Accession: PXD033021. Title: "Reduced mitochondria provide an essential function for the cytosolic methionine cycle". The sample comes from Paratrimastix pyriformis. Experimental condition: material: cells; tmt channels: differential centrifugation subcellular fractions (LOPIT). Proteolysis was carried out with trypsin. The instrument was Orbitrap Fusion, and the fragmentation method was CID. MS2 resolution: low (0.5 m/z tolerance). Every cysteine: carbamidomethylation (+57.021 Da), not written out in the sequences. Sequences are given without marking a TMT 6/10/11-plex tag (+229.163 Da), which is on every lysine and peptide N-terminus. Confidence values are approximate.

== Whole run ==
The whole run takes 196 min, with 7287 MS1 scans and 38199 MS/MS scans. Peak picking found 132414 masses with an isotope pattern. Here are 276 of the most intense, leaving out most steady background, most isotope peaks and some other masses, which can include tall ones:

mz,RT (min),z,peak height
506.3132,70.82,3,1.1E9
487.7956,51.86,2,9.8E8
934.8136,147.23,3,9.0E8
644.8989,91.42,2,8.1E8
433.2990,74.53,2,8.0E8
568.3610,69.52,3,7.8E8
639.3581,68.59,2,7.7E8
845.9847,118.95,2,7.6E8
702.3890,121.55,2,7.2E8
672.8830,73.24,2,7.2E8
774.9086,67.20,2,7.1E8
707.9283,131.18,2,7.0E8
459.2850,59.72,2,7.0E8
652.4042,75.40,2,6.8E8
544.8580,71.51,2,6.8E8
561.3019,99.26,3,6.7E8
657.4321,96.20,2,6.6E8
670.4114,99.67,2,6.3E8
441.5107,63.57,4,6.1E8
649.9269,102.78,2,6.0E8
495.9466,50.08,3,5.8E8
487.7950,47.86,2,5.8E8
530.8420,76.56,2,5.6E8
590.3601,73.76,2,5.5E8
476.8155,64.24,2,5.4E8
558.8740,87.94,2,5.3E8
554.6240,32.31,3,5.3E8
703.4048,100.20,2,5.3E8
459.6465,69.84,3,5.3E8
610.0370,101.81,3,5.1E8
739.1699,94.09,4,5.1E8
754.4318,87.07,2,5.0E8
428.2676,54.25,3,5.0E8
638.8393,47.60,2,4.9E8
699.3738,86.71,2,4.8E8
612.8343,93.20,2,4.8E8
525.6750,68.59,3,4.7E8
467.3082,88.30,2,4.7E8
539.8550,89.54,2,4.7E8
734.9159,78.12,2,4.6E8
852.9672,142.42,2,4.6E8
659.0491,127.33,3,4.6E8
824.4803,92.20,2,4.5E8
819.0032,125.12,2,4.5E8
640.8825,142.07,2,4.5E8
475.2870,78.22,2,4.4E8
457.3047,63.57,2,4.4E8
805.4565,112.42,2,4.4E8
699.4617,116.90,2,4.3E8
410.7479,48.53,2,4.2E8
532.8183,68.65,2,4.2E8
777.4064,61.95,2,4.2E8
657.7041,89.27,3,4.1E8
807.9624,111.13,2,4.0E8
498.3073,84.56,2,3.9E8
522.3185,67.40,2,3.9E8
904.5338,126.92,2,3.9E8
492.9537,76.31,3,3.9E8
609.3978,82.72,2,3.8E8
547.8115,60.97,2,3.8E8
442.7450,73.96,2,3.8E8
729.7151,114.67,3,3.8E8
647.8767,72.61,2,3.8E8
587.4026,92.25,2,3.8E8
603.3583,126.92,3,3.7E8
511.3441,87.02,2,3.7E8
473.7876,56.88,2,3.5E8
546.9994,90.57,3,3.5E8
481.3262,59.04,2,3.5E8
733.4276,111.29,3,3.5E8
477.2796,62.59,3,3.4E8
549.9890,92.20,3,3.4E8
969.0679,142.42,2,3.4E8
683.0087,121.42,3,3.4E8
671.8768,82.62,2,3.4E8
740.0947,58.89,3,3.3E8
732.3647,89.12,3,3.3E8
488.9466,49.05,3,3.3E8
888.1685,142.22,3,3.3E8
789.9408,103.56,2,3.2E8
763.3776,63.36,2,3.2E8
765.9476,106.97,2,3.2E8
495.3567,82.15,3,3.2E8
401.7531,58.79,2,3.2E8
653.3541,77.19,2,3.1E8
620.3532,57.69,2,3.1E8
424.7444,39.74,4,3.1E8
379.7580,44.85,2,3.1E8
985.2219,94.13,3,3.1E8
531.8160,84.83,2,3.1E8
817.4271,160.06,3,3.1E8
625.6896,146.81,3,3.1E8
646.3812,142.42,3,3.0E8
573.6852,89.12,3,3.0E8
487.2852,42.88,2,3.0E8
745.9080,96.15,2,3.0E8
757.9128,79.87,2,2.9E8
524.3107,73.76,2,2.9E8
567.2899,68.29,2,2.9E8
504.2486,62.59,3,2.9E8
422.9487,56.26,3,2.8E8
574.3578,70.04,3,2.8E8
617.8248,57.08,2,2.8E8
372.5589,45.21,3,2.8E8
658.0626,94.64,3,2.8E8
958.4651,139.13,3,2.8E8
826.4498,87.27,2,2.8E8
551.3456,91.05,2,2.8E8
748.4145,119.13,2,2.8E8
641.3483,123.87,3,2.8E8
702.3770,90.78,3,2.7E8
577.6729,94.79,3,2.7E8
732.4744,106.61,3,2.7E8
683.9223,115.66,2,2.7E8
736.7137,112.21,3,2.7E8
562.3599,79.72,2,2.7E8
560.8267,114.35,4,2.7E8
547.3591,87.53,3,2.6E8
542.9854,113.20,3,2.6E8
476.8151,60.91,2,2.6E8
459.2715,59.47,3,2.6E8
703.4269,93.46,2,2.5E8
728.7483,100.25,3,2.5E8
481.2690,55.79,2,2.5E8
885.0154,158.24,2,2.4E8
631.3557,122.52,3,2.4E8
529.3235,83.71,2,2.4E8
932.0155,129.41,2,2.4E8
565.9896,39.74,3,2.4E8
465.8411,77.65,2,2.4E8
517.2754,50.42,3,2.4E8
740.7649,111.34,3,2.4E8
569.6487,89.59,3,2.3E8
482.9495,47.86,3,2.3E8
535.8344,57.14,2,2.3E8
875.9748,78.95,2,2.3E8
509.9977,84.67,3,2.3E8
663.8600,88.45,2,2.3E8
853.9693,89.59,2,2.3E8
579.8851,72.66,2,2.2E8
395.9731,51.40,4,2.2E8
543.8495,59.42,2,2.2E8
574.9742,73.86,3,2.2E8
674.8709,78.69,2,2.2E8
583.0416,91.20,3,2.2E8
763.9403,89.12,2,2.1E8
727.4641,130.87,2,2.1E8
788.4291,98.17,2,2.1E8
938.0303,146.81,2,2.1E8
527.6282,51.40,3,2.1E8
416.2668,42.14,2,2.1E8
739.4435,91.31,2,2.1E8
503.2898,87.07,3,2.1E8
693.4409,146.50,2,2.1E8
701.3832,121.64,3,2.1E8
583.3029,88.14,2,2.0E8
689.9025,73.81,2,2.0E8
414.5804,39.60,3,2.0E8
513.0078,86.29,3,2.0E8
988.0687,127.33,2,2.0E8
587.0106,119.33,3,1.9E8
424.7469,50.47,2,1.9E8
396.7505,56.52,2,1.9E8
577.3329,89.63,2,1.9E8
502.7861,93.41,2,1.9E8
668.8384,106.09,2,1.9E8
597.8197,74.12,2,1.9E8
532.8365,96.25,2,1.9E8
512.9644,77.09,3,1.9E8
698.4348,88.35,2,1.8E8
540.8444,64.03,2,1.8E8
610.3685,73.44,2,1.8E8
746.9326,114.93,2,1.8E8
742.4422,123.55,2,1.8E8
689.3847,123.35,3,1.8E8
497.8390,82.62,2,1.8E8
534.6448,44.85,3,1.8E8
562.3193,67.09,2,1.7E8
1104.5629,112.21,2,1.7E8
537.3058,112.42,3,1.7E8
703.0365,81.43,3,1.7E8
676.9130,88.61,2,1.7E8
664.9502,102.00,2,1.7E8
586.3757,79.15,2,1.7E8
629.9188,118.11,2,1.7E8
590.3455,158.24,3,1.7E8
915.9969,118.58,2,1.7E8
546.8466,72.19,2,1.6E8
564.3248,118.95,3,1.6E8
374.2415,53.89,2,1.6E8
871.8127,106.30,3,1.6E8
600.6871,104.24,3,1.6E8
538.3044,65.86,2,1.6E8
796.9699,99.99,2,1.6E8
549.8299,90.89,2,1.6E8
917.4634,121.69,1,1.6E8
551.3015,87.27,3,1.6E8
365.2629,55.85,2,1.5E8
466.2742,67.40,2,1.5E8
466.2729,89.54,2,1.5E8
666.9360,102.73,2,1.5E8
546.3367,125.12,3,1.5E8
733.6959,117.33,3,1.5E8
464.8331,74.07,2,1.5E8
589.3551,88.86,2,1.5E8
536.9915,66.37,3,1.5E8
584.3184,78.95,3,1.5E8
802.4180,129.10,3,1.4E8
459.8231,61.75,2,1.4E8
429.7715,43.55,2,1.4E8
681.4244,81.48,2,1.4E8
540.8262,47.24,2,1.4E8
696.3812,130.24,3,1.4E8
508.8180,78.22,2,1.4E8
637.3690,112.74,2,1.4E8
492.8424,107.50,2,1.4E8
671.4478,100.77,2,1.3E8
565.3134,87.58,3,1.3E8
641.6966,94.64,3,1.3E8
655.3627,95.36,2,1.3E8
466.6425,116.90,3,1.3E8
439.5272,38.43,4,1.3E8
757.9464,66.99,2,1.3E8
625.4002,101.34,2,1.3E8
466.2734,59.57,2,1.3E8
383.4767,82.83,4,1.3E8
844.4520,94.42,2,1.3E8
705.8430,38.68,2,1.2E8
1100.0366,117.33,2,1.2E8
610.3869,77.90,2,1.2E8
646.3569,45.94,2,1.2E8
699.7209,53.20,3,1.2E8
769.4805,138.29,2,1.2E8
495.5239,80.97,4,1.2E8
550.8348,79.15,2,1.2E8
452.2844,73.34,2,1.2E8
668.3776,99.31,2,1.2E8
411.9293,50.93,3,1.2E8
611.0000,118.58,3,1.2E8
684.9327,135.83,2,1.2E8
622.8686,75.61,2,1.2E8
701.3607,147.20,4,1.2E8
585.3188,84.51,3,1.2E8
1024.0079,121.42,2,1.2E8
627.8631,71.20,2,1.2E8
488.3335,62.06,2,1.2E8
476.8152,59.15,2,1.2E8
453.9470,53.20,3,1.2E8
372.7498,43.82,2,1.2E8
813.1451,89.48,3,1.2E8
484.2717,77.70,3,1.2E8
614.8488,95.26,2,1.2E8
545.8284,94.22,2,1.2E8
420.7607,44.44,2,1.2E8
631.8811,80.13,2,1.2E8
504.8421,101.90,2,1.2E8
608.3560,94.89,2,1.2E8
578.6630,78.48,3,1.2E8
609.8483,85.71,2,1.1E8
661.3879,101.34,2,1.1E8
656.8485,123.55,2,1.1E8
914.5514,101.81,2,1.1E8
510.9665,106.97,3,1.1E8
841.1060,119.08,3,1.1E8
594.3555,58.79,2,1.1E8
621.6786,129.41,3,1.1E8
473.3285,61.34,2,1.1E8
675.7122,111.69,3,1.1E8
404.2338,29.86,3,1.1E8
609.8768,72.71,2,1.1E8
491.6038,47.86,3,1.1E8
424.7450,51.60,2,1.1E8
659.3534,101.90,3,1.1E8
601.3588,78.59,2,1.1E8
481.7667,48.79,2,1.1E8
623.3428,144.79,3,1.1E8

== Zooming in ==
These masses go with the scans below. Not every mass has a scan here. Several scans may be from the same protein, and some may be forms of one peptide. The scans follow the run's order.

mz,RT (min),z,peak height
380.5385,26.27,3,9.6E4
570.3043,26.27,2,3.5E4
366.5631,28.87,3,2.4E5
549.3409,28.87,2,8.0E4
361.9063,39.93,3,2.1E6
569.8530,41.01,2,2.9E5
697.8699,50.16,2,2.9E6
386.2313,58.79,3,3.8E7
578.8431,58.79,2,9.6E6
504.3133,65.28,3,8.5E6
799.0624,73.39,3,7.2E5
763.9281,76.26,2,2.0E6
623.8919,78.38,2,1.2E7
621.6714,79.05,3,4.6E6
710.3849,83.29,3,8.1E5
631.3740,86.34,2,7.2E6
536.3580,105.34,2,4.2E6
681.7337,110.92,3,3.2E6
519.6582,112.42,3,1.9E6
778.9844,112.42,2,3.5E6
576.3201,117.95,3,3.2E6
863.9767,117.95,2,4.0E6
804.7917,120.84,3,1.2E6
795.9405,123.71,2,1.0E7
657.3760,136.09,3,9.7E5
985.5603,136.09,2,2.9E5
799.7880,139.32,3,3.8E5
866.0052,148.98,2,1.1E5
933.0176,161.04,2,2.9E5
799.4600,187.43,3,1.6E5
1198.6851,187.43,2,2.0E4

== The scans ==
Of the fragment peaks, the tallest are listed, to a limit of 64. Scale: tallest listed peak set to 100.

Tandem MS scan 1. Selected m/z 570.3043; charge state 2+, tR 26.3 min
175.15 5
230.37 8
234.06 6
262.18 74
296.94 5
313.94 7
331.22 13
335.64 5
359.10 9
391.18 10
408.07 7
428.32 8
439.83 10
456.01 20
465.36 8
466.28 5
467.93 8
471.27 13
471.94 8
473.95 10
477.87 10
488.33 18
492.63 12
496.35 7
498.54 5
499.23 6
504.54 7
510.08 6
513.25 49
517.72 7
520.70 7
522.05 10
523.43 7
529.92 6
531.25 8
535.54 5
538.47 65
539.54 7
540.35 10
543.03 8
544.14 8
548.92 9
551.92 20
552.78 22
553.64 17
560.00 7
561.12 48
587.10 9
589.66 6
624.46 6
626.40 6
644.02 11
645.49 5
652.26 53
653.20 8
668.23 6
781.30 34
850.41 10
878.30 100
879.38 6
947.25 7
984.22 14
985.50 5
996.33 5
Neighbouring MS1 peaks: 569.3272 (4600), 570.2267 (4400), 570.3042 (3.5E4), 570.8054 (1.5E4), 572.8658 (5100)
Best candidate: EHGVPESR - 99%
From: superoxide dismutase (PAPYR_9080, A0ABQ8UBS5)
Peak assignments: 175.15 y1, 262.18 y2, 331.22 a1, 359.10 b1, 391.18 y3, 439.83 b6(2+), 488.33 y4, 496.35 b2, 561.12 precursor-18(2+), 587.10 y5, 626.40 y6-18, 652.26 b4, 653.20 b4 M+1, 781.30 y7, 850.41 a6, 878.30 b6, 879.38 b6 M+1

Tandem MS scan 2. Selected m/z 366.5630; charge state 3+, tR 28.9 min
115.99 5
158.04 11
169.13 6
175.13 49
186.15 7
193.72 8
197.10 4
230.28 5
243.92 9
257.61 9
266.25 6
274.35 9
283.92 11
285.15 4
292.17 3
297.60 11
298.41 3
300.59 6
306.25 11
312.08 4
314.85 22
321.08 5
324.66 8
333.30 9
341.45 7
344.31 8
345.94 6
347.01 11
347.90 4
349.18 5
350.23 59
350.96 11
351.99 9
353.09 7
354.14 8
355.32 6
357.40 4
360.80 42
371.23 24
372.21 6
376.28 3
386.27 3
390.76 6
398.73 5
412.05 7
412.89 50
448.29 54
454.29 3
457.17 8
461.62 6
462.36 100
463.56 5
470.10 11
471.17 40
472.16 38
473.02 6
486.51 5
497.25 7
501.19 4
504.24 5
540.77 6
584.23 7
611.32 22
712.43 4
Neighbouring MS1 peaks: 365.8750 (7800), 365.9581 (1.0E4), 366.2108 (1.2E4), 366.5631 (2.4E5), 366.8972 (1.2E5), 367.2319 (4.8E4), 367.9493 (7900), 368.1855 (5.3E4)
Best candidate: RQNVPVR - 99%
From: Ribosome biogenesis protein RLP24 (PAPYR_8883, A0ABQ8UCE0)
Peak assignments: 158.04 y1-17, 175.13 y1, 257.61 b2(2+), 274.35 y2, 314.85 b3(2+), 360.80 precursor-18(3+), 371.23 y3, 372.21 y3 M+1, 386.27 b1, 412.89 b5(2+), 462.36 b6(2+), 470.10 y4, 584.23 y5, 611.32 b3-17, 712.43 y6

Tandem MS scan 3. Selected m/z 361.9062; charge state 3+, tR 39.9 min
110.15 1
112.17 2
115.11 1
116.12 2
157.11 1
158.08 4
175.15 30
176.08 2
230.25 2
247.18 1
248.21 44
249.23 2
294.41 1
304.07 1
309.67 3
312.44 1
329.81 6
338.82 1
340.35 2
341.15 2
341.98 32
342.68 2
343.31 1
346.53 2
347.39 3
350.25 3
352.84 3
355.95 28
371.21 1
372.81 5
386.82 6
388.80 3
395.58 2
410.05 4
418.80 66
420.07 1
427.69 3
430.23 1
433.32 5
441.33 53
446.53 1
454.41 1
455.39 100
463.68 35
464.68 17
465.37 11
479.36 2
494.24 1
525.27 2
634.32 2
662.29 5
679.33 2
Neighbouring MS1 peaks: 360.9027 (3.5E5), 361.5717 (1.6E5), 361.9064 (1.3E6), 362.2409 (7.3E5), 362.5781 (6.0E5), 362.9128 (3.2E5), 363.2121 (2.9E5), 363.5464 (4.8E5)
Best candidate: none found

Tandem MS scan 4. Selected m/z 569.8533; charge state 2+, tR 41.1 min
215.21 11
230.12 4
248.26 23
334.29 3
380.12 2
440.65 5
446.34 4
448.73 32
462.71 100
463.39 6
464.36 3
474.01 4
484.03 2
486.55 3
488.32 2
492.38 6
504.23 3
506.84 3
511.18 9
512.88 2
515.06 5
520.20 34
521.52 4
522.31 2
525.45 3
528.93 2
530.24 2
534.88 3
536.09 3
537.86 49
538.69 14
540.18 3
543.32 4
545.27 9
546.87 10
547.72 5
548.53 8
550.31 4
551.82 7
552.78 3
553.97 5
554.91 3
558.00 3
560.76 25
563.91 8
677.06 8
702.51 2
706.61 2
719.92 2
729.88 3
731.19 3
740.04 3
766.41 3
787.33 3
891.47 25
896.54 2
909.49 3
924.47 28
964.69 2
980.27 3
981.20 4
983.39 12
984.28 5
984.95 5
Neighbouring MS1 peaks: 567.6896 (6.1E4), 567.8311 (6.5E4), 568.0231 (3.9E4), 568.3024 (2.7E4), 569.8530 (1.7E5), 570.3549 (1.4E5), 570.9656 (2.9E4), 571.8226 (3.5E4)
Best candidate: no confident match

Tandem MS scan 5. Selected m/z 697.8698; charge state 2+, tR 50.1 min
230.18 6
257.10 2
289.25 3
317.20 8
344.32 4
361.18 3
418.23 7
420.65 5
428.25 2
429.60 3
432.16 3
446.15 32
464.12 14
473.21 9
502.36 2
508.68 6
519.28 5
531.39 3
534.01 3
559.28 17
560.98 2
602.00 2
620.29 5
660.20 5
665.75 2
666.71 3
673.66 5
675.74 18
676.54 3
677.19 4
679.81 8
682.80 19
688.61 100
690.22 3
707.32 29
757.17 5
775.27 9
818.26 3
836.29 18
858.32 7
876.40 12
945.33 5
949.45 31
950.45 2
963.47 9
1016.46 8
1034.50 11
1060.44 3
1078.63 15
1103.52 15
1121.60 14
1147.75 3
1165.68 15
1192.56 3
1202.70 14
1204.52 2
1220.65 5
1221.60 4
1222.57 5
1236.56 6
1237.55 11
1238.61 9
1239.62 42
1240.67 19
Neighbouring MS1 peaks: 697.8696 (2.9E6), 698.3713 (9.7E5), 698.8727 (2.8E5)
Best candidate: SEIESTSASVR - 99%
From: Vacuolar protein 14 C-terminal Fig4-binding domain-containing protein (PAPYR_10180, A0ABQ8UDT2)
Peak assignments: 257.10 y2-17, 289.25 a1, 317.20 b1, 361.18 y3, 418.23 a2, 428.25 b2-18, 432.16 y4, 446.15 b2, 519.28 y5, 531.39 a3, 559.28 b3, 620.29 y6, 688.61 precursor-18(2+), 690.22 y7-17, 707.32 y7, 775.27 b5, 836.29 y8, 858.32 b6-18, 876.40 b6, 949.45 y9, 950.45 y9 M+1, 963.47 b7, 1016.46 b8-18, 1034.50 b8, 1060.44 y10-18, 1078.63 y10, 1103.52 b9-18, 1121.60 b9, 1192.56 a10, 1202.70 b10-18, 1220.65 b10, 1221.60 b10 M+1

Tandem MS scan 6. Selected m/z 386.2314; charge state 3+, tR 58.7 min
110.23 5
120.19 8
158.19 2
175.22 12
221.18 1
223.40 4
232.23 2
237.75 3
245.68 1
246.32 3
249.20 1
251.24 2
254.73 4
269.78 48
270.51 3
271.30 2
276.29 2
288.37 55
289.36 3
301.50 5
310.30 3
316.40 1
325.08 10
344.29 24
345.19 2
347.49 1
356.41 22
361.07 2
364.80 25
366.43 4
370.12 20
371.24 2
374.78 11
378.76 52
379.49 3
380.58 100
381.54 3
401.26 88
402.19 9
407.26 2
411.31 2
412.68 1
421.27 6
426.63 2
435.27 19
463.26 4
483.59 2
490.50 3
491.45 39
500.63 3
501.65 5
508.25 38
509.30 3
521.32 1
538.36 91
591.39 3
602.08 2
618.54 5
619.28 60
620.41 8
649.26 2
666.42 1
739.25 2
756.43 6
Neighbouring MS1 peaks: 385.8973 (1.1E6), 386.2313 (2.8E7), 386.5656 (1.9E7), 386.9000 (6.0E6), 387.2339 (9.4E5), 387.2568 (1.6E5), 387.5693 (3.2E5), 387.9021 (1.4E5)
Best candidate: NFQHILR - 99%
From: 40S ribosomal protein S18 (PAPYR_10026, A0ABQ8U6V7)
Peak assignments: 110.23 H immonium, 120.19 F immonium, 175.22 y1, 269.78 y4(2+), 288.37 y2, 344.29 b1, 370.12 b4-18(2+) or b4-17(2+), 378.76 b4(2+), 380.58 precursor-18(3+), 401.26 y3, 402.19 y3 M+1, 435.27 b5(2+), 463.26 a2, 491.45 b2, 538.36 y4, 591.39 a3, 619.28 b3, 620.41 b3 M+1, 756.43 b4

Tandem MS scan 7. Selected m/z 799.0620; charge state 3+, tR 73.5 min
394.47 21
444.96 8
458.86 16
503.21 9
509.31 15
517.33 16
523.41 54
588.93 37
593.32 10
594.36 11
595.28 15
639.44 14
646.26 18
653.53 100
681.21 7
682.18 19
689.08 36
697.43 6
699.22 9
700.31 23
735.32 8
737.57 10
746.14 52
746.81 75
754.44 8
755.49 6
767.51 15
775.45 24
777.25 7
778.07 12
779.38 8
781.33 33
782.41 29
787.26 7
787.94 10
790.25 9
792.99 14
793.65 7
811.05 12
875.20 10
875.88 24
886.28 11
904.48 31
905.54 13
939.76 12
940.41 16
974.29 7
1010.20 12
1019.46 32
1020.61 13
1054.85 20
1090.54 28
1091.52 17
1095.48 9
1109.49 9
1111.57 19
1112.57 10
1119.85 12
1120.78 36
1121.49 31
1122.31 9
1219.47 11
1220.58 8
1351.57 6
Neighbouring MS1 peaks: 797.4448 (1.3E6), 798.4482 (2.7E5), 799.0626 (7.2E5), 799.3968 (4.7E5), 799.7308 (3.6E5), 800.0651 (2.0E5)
Best candidate: KAEEEMEADEEESAALR - 99%
From: SET and MYND domain-containing protein (PAPYR_5895, A0ABQ8UGG0)
Peak assignments: 394.47 b3(2+), 458.86 b4(2+), 517.33 y5, 523.41 b5(2+), 588.93 b6(2+), 646.26 y6, 653.53 b7(2+), 689.08 b8(2+), 737.57 b9-18(2+), 746.81 b9(2+), 775.45 y7, 811.05 b10(2+), 904.48 y8, 905.54 y8 M+1, 1010.20 b14-18(2+), 1019.46 y9, 1020.61 y9 M+1, 1054.85 b15(2+), 1090.54 y10, 1091.52 y10 M+1, 1219.47 y11, 1220.58 y11 M+1

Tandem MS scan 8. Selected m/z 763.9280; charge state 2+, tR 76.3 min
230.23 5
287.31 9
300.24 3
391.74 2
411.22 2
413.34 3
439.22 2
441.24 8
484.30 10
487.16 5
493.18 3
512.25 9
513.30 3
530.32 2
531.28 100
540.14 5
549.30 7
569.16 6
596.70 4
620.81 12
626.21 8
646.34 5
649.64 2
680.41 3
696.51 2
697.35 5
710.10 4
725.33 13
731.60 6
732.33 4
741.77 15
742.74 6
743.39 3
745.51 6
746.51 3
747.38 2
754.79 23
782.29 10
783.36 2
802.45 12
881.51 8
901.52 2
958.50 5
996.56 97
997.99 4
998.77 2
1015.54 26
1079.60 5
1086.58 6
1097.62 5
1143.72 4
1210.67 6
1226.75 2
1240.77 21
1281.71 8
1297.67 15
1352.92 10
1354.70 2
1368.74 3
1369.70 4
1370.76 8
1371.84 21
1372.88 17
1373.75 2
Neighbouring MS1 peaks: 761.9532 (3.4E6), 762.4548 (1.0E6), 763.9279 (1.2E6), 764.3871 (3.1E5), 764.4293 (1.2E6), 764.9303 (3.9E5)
Best candidate: GPGAGGVGVDTLAAR - 99%
From: SET and MYND domain-containing protein (PAPYR_5895, A0ABQ8UGG0)
Peak assignments: 287.31 b1, 300.24 y3-17, 441.24 b3, 484.30 a4, 512.25 b4, 531.28 y5, 620.81 y14(2+), 626.21 b6, 646.34 y6, 725.33 b7, 745.51 y7, 746.51 y7 M+1, 754.79 precursor-18(2+), 782.29 b8, 783.36 b8 M+1, 802.45 y8, 881.51 b9, 901.52 y9, 958.50 y10, 996.56 b10, 1015.54 y11, 1079.60 b11-18, 1086.58 y12, 1097.62 b11, 1143.72 y13, 1210.67 b12, 1240.77 y14, 1281.71 b13, 1352.92 b14

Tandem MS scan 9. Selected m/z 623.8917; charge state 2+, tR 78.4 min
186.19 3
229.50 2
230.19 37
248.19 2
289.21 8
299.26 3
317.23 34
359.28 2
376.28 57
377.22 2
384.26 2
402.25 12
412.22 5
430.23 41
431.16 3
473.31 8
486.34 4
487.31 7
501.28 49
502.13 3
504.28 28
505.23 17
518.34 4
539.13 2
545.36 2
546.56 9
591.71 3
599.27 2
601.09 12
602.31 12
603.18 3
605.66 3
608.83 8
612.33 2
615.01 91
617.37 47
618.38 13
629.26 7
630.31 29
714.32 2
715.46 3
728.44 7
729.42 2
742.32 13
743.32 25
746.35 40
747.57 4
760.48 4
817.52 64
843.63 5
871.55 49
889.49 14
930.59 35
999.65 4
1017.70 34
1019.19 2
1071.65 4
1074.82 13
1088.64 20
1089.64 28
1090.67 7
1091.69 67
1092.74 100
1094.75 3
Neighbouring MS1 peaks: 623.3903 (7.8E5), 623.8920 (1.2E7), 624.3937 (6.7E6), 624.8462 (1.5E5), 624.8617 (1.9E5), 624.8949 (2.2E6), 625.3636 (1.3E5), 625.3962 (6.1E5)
Best candidate: SLAELAGK - 60%; or LSAELAGK - 15%; or something unlisted - 25%
Peak assignments for the first candidate: 289.21 a1, 317.23 b1, 359.28 y1-17, 376.28 y1, 377.22 y1 M+1, 402.25 a2, 412.22 b2-18, 430.23 b2, 431.16 b2 M+1, 473.31 a3, 486.34 y3-18, 487.31 y3-17, 501.28 b3, 502.13 b3 M+1, 504.28 y3, 599.27 y4-18, 602.31 a4, 612.33 b4-18, 615.01 precursor-18(2+), 617.37 y4, 618.38 y4 M+1, 630.31 b4, 715.46 a5, 728.44 y5-18, 743.32 b5, 746.35 y5, 817.52 y6, 871.55 b7, 930.59 y7

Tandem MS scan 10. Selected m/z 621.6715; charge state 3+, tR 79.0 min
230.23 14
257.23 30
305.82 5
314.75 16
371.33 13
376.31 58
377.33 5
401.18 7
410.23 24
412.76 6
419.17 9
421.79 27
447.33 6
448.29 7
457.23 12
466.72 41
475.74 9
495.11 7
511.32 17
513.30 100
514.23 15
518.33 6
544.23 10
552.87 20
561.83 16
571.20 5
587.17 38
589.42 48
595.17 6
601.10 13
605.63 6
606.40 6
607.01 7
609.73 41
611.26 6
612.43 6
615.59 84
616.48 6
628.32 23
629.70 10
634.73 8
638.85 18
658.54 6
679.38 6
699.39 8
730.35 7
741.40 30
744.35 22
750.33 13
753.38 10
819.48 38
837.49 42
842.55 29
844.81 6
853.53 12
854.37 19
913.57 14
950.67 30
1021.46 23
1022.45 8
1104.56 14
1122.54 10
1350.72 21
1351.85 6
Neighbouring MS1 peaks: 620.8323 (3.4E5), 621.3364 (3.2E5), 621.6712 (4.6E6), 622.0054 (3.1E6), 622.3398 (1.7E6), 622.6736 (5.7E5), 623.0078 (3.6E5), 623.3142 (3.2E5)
Best candidate: ANGDYSLATLDHK - 99%
From: superoxide dismutase (PAPYR_9080, A0ABQ8UBS5)
Peak assignments: 257.23 y2(2+), 314.75 y3(2+), 371.33 y4(2+), 376.31 y1, 377.33 y1 M+1, 410.23 b6-18(2+), 419.17 b6(2+), 421.79 y5(2+), 448.29 y6-18(2+), 457.23 y6(2+), 466.72 b7-18(2+), 475.74 b7(2+), 511.32 b8(2+), 513.30 y2, 514.23 y2 M+1, 552.87 b9-18(2+), 561.83 b9(2+), 587.17 b4, 611.26 y3-17, 615.59 precursor-18(3+), 628.32 y3, 638.85 y9(2+), 741.40 y4, 744.35 b12(2+), 750.33 b5, 837.49 b6, 842.55 y5, 913.57 y6, 950.67 b7, 1021.46 b8, 1022.45 b8 M+1, 1104.56 b9-18, 1122.54 b9, 1350.72 b11, 1351.85 b11 M+1

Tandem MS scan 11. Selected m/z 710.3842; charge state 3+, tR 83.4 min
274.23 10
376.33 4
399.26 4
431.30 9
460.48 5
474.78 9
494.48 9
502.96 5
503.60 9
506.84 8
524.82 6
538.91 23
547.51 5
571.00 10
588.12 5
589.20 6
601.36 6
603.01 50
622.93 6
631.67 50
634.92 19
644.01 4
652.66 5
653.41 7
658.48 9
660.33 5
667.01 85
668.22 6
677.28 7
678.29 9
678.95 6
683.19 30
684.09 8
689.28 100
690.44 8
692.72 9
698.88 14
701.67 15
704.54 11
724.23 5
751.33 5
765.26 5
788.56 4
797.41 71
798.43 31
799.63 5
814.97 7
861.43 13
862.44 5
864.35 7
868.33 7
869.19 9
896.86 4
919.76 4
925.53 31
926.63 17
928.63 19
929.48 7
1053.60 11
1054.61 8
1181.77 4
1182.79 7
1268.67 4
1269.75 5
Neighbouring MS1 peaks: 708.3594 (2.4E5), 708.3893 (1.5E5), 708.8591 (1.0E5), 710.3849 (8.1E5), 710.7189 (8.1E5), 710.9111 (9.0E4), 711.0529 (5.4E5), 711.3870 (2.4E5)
Best candidate: FM(+15.99)VTHSGAQGAPVVVEVR - 99%
From: Vacuolar membrane protease (PAPYR_1051, A0ABQ8UTE9)
Peak assignments: 274.23 y2, 399.26 y7(2+), 431.30 b5(2+), 474.78 b6(2+), 538.91 b8(2+), 601.36 y5, 603.01 b9(2+), 631.67 b10(2+), 634.92 y13(2+), 667.01 b11(2+), 704.54 precursor-18(3+), 724.23 b4, 797.41 y7, 798.43 y7 M+1, 861.43 b5, 862.44 b5 M+1, 925.53 y9, 926.63 y9 M+1, 928.63 b16(2+), 1053.60 y10, 1054.61 y10 M+1, 1181.77 y12, 1268.67 y13

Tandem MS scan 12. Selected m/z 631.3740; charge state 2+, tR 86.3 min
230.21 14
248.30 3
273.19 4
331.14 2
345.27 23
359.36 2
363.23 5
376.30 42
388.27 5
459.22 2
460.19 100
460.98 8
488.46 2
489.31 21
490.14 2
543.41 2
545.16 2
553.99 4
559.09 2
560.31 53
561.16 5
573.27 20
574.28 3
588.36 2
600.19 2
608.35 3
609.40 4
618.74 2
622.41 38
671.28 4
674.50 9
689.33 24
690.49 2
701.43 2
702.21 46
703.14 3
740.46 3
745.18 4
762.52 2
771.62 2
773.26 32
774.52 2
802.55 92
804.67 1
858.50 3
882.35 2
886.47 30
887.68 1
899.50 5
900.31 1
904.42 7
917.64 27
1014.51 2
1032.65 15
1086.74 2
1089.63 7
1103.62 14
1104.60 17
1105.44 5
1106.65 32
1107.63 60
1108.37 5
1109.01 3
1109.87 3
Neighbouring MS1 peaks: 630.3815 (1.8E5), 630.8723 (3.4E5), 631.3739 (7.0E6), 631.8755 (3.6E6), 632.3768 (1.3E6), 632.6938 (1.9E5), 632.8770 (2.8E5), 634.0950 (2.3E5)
Best candidate: DDLEALK - 99%
From: 40S ribosomal protein S18 (PAPYR_10026, A0ABQ8U6V7)
Peak assignments: 345.27 b1 or y4(2+), 359.36 y1-17, 376.30 y1, 459.22 y6(2+), 460.19 b2, 489.31 y2, 490.14 y2 M+1, 545.16 a3, 560.31 y3, 561.16 y3 M+1, 573.27 b3, 574.28 b3 M+1, 622.41 precursor-18(2+), 671.28 y4-18, 689.33 y4, 690.49 y4 M+1, 702.21 b4, 703.14 b4 M+1, 773.26 b5, 802.55 y5, 858.50 a6, 886.47 b6, 899.50 y6-18, 900.31 y6-18 M+1, 917.64 y6

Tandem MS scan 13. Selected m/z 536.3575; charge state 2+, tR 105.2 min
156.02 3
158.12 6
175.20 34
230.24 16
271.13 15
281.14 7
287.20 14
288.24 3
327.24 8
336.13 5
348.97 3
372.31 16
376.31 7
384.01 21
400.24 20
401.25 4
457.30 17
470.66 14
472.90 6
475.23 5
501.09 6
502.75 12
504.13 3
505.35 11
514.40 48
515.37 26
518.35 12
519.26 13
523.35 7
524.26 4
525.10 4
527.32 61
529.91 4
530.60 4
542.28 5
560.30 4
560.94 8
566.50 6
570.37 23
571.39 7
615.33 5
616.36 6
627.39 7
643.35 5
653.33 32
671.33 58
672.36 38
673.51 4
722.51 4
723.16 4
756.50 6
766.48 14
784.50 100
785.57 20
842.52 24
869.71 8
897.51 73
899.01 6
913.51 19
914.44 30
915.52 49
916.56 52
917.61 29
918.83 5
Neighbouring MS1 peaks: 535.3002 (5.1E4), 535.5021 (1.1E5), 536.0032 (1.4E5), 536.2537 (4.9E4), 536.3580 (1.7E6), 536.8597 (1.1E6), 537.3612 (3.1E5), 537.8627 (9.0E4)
Best candidate: GIGLTLLR - 99%
From: L-amino acid N-acyltransferase YncA (PAPYR_802, A0ABQ8UUH9)
Peak assignments: 158.12 y1-17, 175.20 y1, 271.13 y2-17, 287.20 b1, 372.31 a2, 400.24 b2, 401.25 y3, 457.30 b3, 527.32 precursor-18(2+), 570.37 b4, 571.39 b4 M+1, 615.33 y5, 653.33 b5-18, 671.33 b5, 756.50 a6, 766.48 b6-18, 784.50 b6, 897.51 b7

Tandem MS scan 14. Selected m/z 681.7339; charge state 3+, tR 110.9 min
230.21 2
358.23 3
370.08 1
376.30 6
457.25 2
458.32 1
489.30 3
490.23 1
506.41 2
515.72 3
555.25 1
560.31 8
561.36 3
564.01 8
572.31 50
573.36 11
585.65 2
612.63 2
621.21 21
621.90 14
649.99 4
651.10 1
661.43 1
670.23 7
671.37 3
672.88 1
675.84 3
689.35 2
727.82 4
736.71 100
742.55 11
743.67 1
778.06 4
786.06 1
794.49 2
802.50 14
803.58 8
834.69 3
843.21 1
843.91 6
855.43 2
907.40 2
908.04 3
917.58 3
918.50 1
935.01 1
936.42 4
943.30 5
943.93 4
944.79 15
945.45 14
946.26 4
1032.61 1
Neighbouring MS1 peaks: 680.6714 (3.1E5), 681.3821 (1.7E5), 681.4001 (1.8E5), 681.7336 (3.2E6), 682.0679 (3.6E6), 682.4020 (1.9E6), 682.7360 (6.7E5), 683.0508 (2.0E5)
Compared with scan 12, the neutral mass is about 781.45 Da heavier. Recurring here: scan 12's y1, y2, y3, y4, y5 and y6.
Best candidate: QVDIGIRDDLEALK - 99%
From: 40S ribosomal protein S18 (PAPYR_10026, A0ABQ8U6V7)
Peak assignments: 376.30 y1, 489.30 y2, 490.23 y2 M+1, 506.41 b7(2+), 560.31 y3, 561.36 y3 M+1, 564.01 b8(2+), 572.31 b3, 573.36 b3 M+1, 621.21 b9(2+), 689.35 y4, 736.71 y11(2+), 742.55 b11(2+) or b5, 778.06 b12(2+), 802.50 y5, 803.58 y5 M+1, 855.43 b6, 917.58 y6, 918.50 y6 M+1, 1032.61 y7

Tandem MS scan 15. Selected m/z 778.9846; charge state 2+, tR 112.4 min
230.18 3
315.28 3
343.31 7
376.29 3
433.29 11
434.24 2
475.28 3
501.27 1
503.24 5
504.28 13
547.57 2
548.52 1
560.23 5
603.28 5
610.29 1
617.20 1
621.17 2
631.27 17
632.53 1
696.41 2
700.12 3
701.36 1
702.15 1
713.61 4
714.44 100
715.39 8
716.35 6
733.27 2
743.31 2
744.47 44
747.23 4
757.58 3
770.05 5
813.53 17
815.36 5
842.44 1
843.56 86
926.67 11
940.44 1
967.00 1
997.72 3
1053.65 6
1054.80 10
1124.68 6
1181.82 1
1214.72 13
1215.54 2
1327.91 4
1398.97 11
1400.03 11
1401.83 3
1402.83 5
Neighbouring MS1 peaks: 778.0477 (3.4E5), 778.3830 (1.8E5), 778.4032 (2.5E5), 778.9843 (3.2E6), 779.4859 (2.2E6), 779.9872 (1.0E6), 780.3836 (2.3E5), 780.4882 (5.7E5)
Best candidate: LCGALVPIAGK - 99%
From: Vacuolar membrane protease (PAPYR_1051, A0ABQ8UTE9)
Peak assignments: 315.28 a1, 343.31 b1, 376.29 y1, 433.29 y2, 434.24 y2 M+1, 475.28 a2, 503.24 b2, 504.28 y3, 560.23 b3, 603.28 a4, 631.27 b4, 714.44 y5, 715.39 y5 M+1, 744.47 b5, 770.05 precursor-18(2+), 813.53 y6, 843.56 b6, 926.67 y7, 997.72 y8, 1053.65 b8, 1054.80 y9, 1124.68 b9, 1214.72 y10, 1215.54 y10 M+1

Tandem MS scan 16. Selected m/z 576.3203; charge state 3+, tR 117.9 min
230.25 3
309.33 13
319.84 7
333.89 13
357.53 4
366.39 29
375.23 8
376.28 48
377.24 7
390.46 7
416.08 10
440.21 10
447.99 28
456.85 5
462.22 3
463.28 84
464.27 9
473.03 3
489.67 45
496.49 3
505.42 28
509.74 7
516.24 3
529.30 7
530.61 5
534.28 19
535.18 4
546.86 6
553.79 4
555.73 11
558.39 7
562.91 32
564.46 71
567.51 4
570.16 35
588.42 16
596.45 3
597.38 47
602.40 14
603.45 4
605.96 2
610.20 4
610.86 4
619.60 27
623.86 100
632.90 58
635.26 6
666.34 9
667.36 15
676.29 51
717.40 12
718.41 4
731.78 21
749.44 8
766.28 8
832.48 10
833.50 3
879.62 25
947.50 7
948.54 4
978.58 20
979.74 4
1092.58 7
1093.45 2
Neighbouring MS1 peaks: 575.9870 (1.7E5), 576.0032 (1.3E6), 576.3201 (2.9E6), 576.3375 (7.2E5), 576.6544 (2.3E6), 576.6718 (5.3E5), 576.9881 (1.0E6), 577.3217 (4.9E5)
Best candidate: FMEELVNTASK - 99%
From: superoxide dismutase (PAPYR_9080, A0ABQ8UBS5)
Peak assignments: 366.39 y5-18(2+), 375.23 y5(2+), 376.28 y1, 440.21 b5(2+), 463.28 y2, 464.27 y2 M+1, 489.67 b6(2+), 516.24 y3-18, 534.28 y3, 535.18 y3 M+1, 546.86 b7(2+), 588.42 b8-18(2+), 597.38 b8(2+), 623.86 b9-18(2+), 632.90 b9(2+), 635.26 y4, 676.29 b10(2+) or y10(2+), 749.44 y5, 766.28 b4, 879.62 b5, 978.58 b6, 979.74 b6 M+1, 1092.58 b7, 1093.45 b7 M+1

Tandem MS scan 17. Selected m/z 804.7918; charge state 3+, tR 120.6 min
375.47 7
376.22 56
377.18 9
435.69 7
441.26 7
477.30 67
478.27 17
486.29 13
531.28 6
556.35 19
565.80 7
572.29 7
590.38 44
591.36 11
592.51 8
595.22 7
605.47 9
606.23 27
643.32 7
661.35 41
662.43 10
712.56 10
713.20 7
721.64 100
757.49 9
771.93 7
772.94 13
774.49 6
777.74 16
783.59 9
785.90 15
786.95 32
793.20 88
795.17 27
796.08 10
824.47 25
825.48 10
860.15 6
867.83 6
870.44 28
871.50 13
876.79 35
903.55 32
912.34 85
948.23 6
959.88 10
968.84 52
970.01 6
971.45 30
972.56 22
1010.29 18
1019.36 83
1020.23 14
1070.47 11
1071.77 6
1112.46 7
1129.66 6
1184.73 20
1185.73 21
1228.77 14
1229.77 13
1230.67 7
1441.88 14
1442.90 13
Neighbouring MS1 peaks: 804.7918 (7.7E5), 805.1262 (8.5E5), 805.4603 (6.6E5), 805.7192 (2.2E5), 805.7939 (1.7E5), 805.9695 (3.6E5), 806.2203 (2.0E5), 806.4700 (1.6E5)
Best candidate: VVNTNITGTVNVM(+15.99)YALTK - 99%
From: 40S ribosomal protein S18 (PAPYR_10026, A0ABQ8U6V7)
Peak assignments: 376.22 y1, 377.18 y1 M+1, 435.69 b6(2+), 477.30 y2, 478.27 y2 M+1, 486.29 y6(2+) or b7(2+), 556.35 b9-18(2+), 565.80 b9(2+), 572.29 y3-18, 590.38 y3, 591.36 y3 M+1, 643.32 b4, 661.35 y4, 662.43 y4 M+1, 712.56 b12-18(2+) or y11-18(2+), 721.64 y11(2+) or b12(2+), 757.49 b5, 771.93 y12(2+), 785.90 b13-18(2+), 795.17 b13(2+), 824.47 y5, 825.48 y5 M+1, 870.44 b6, 871.50 b6 M+1, 876.79 b14(2+), 912.34 b15(2+), 968.84 b16(2+), 971.45 y6, 972.56 y6 M+1, 1010.29 b17-18(2+), 1019.36 b17(2+), 1070.47 y7, 1129.66 b9, 1184.73 y8, 1228.77 b10, 1229.77 b10 M+1, 1441.88 y11 or b12

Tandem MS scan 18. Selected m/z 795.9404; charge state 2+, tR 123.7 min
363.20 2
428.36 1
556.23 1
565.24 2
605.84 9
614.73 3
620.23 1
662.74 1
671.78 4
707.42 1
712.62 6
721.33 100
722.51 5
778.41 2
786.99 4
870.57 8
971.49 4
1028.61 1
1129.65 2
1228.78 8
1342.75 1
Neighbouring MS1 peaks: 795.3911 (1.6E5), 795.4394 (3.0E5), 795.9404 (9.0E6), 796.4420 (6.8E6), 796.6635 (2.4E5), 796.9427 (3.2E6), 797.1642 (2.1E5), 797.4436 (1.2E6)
Relative to scan 17, this peptide measures about 821.49 Da lighter. Recurring here: that scan's b6, b9 and b10. Shifted by that mass: scan 17's y8 to 363.20 (y3 here).
Best candidate: VVNTNITGTVNVM - 99%
From: 40S ribosomal protein S18 (PAPYR_10026, A0ABQ8U6V7)
Peak assignments: 363.20 y3, 428.36 b2, 721.33 y7, 722.51 y7 M+1, 786.99 precursor-18(2+), 870.57 b6, 971.49 b7, 1028.61 b8, 1129.65 b9, 1228.78 b10, 1342.75 b11

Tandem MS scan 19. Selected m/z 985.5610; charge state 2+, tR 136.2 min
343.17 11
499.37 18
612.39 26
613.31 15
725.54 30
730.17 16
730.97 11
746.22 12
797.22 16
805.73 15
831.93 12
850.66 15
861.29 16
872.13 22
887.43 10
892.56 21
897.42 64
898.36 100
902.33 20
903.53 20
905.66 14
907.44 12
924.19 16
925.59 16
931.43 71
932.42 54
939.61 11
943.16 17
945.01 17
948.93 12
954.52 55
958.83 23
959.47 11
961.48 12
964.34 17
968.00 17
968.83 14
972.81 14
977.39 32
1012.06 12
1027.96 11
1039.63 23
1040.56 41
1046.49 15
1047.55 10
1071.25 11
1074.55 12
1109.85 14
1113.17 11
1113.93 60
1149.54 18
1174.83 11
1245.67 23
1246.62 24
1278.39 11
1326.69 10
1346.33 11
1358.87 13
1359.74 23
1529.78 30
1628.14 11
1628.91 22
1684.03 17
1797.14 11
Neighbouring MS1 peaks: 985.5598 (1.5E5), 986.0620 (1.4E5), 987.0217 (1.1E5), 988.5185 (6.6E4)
Best candidate: LVGLLAQDGETLNELR - 99%
From: Cilia- and flagella-associated protein 157 (PAPYR_6818, A0ABQ8UEL0)
Peak assignments: 343.17 b1, 499.37 b3, 612.39 b4, 725.54 b5, 931.43 y8, 932.42 y8 M+1, 977.39 precursor-17(2+), 1039.63 b8, 1046.49 y9, 1047.55 y9 M+1, 1245.67 y11, 1326.69 b11

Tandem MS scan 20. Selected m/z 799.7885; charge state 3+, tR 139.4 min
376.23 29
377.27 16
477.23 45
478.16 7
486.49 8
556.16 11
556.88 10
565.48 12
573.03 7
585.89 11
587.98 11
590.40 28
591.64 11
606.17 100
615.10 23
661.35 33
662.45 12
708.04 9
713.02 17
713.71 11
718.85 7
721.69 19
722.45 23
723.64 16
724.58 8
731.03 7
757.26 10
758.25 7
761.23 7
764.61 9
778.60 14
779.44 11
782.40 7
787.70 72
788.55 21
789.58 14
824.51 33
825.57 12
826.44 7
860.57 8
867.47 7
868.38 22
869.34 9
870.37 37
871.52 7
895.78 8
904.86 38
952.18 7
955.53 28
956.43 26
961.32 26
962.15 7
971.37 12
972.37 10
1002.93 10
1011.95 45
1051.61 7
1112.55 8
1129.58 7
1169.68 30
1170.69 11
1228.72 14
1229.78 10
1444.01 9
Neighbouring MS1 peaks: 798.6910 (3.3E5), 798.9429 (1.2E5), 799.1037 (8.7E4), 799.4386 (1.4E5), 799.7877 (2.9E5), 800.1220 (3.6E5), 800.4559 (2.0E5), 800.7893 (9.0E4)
Relative to scan 17, this peptide measures about 15.01 Da lighter. The peaks in common include that scan's b9, b9(2+), b10, y1, y2, y3, y4 and y5. Moved by the same mass, divided by the ion's charge: scan 17's b13(2+) to 787.70, b15(2+) to 904.86, b16(2+) to 961.32, b17(2+) to 1011.95, y8 to 1169.68.
Best candidate: VVNTNITGTVN(+0.98)VMYALTK - 95%
From: 40S ribosomal protein S18 (PAPYR_10026, A0ABQ8U6V7)
Peak assignments: 376.23 y1, 477.23 y2, 478.16 y2 M+1, 565.48 b9(2+), 590.40 y3, 606.17 b10-18(2+), 615.10 b10(2+), 661.35 y4, 662.45 y4 M+1, 713.02 b12-18(2+), 764.61 y12(2+), 778.60 b13-18(2+), 787.70 b13(2+), 824.51 y5, 825.57 y5 M+1, 870.37 b6, 871.52 b6 M+1, 904.86 b15(2+), 952.18 b16-18(2+), 955.53 y6, 961.32 b16(2+), 1011.95 b17(2+), 1112.55 b9-17, 1129.58 b9, 1169.68 y8, 1170.69 y8 M+1, 1228.72 b10, 1229.78 b10 M+1

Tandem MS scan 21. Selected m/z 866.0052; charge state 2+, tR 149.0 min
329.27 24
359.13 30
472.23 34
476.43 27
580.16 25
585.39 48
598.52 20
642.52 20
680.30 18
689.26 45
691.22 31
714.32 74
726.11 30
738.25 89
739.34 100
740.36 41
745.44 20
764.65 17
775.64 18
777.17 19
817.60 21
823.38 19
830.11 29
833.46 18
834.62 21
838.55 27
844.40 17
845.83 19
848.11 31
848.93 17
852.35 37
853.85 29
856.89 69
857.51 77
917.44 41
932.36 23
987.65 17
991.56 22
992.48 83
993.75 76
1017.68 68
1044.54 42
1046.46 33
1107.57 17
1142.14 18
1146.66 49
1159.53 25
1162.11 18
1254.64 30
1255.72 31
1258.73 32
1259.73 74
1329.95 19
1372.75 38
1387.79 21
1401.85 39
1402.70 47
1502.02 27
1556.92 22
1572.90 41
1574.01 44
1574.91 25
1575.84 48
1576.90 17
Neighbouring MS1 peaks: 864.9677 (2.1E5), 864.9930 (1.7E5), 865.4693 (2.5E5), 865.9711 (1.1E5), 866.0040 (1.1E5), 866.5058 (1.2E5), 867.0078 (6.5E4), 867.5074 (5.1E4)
Best candidate: ELLEFANIVALNR - 99%
From: Fido domain-containing protein (PAPYR_2254, A0ABQ8URZ6)
Peak assignments: 359.13 b1, 472.23 b2, 585.39 b3, 714.32 b4, 833.46 a5, 856.89 precursor-18(2+), 1017.68 y9, 1046.46 b7, 1146.66 y10, 1159.53 b8, 1258.73 b9, 1259.73 y11, 1372.75 y12, 1556.92 b12

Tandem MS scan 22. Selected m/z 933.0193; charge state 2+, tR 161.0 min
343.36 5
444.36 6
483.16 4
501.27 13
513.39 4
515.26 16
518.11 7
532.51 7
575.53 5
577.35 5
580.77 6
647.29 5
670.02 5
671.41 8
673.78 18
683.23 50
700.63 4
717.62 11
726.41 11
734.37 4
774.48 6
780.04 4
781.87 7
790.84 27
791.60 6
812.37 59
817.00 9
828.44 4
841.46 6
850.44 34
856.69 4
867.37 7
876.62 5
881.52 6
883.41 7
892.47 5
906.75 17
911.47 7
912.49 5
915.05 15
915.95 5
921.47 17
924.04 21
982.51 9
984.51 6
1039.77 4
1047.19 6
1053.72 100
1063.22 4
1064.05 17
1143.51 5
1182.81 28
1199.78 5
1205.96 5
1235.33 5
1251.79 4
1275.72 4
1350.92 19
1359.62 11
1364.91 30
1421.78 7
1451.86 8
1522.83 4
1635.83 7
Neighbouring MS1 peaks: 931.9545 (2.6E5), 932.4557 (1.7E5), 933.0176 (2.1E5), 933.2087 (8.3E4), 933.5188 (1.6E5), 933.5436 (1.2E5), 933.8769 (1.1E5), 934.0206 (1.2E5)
Best candidate: ITAPAPTTAPTLSFTF - 99%
From: Ribosome biogenesis protein RLP24 (PAPYR_8883, A0ABQ8UCE0)
Peak assignments: 343.36 b1, 444.36 b2, 483.16 y4-18, 501.27 y4, 515.26 b3, 683.23 b5, 812.37 y7, 881.52 b7, 883.41 y8, 924.04 precursor-18(2+), 982.51 b8, 984.51 y9, 1053.72 b9, 1182.81 y11, 1251.79 b11, 1350.92 y13, 1364.91 b12, 1421.78 y14, 1451.86 b13, 1522.83 y15

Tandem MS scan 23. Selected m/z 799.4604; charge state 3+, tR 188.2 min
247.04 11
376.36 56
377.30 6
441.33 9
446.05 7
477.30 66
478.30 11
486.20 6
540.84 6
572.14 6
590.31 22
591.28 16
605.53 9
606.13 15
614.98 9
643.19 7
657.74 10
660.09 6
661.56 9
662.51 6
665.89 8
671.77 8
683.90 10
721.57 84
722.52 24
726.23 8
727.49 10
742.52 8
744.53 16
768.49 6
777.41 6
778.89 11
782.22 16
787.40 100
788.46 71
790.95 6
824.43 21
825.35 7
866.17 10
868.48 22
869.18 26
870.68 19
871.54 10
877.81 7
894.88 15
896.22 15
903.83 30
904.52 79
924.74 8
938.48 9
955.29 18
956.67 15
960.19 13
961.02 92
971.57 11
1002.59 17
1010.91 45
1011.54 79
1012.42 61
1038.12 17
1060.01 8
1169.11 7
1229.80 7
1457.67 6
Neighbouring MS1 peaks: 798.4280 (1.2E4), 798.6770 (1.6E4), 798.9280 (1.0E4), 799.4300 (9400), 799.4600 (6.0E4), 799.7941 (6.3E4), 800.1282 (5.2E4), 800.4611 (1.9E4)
Relative to scan 20, this peptide measures about 0.98 Da lighter. Shared peaks include scan 20's b13(2+), b16(2+), y1, y2, y3, y4, y5 and y6.
Best candidate: VVNTNITGTVNVMYALTK - 99%
From: 40S ribosomal protein S18 (PAPYR_10026, A0ABQ8U6V7)
Peak assignments: 376.36 y1, 377.30 y1 M+1, 477.30 y2, 478.30 y2 M+1, 486.20 b7(2+), 590.31 y3, 614.98 b10(2+), 661.56 y4, 671.77 b11(2+), 721.57 b12(2+), 787.40 b13(2+), 824.43 y5, 825.35 y5 M+1, 868.48 b14(2+) or y14-18(2+), 870.68 b6, 871.54 b6 M+1, 877.81 y14(2+), 894.88 b15-18(2+), 903.83 b15(2+), 938.48 y6-17, 955.29 y6, 961.02 b16(2+), 971.57 b7, 1010.91 b17(2+)

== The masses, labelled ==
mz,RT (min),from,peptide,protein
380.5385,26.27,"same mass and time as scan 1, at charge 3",EHGVPESR,superoxide dismutase (A0ABQ8UBS5)
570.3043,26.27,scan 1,EHGVPESR,superoxide dismutase (A0ABQ8UBS5)
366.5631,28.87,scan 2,RQNVPVR,Ribosome biogenesis protein RLP24 (A0ABQ8UCE0)
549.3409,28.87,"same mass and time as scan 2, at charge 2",RQNVPVR,Ribosome biogenesis protein RLP24 (A0ABQ8UCE0)
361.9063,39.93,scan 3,unassigned,-
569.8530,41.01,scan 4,unassigned,-
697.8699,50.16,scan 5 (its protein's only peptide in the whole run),SEIESTSASVR,Vacuolar protein 14 C-terminal Fig4-binding domain-containing protein (A0ABQ8UDT2) (rests on one peptide)
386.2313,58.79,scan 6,NFQHILR,40S ribosomal protein S18 (A0ABQ8U6V7)
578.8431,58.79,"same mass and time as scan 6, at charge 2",NFQHILR,40S ribosomal protein S18 (A0ABQ8U6V7)
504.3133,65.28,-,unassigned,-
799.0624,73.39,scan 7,KAEEEMEADEEESAALR,SET and MYND domain-containing protein (A0ABQ8UGG0)
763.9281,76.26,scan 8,GPGAGGVGVDTLAAR,SET and MYND domain-containing protein (A0ABQ8UGG0)
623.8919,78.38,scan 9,SLAELAGK (uncertain),-
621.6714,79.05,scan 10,ANGDYSLATLDHK,superoxide dismutase (A0ABQ8UBS5)
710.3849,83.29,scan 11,FM(+15.99)VTHSGAQGAPVVVEVR,Vacuolar membrane protease (A0ABQ8UTE9)
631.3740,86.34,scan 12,DDLEALK,40S ribosomal protein S18 (A0ABQ8U6V7)
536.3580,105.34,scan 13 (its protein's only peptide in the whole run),GIGLTLLR,L-amino acid N-acyltransferase YncA (A0ABQ8UUH9) (rests on one peptide)
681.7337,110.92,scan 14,QVDIGIRDDLEALK,40S ribosomal protein S18 (A0ABQ8U6V7)
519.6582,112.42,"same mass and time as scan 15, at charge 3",LCGALVPIAGK,Vacuolar membrane protease (A0ABQ8UTE9)
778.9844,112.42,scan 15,LCGALVPIAGK,Vacuolar membrane protease (A0ABQ8UTE9)
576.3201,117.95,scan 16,FMEELVNTASK,superoxide dismutase (A0ABQ8UBS5)
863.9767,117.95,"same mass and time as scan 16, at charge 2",FMEELVNTASK,superoxide dismutase (A0ABQ8UBS5)
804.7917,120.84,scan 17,VVNTNITGTVNVM(+15.99)YALTK,40S ribosomal protein S18 (A0ABQ8U6V7)
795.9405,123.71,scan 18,VVNTNITGTVNVM,40S ribosomal protein S18 (A0ABQ8U6V7)
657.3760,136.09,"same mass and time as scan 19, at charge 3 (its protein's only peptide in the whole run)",LVGLLAQDGETLNELR,Cilia- and flagella-associated protein 157 (A0ABQ8UEL0) (rests on one peptide)
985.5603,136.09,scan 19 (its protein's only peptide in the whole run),LVGLLAQDGETLNELR,Cilia- and flagella-associated protein 157 (A0ABQ8UEL0) (rests on one peptide)
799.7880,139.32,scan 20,VVNTNITGTVN(+0.98)VMYALTK,40S ribosomal protein S18 (A0ABQ8U6V7)
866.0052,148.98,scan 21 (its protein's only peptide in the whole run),ELLEFANIVALNR,Fido domain-containing protein (A0ABQ8URZ6) (rests on one peptide)
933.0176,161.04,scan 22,ITAPAPTTAPTLSFTF,Ribosome biogenesis protein RLP24 (A0ABQ8UCE0)
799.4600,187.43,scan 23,VVNTNITGTVNVMYALTK,40S ribosomal protein S18 (A0ABQ8U6V7)
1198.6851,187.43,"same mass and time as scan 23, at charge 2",VVNTNITGTVNVMYALTK,40S ribosomal protein S18 (A0ABQ8U6V7)

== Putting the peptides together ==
- Scans 1, 10 and 16: 3 peptides of superoxide dismutase (PAPYR_9080, A0ABQ8UBS5). These scans cover residues 158-165, 442-454 and 499-509 of its 596 residues.
- Scans 2 and 22: 2 peptides of Ribosome biogenesis protein RLP24 (PAPYR_8883, A0ABQ8UCE0). These scans cover residues 74-80 and 171-186 of its 193 residues.
- Scans 6, 12, 14, 17, 18, 20 and 23: 5 peptides of 40S ribosomal protein S18 (PAPYR_10026, A0ABQ8U6V7). These scans cover residues 64-88 and 158-171 of its 215 residues.
- Scans 7 and 8: 2 peptides of SET and MYND domain-containing protein (PAPYR_5895, A0ABQ8UGG0). These scans cover residues 1120-1134 and 1197-1213 of its 1940 residues.
- Scans 11 and 15: 2 peptides of Vacuolar membrane protease (PAPYR_1051, A0ABQ8UTE9). These scans cover residues 538-548 and 787-804 of its 895 residues.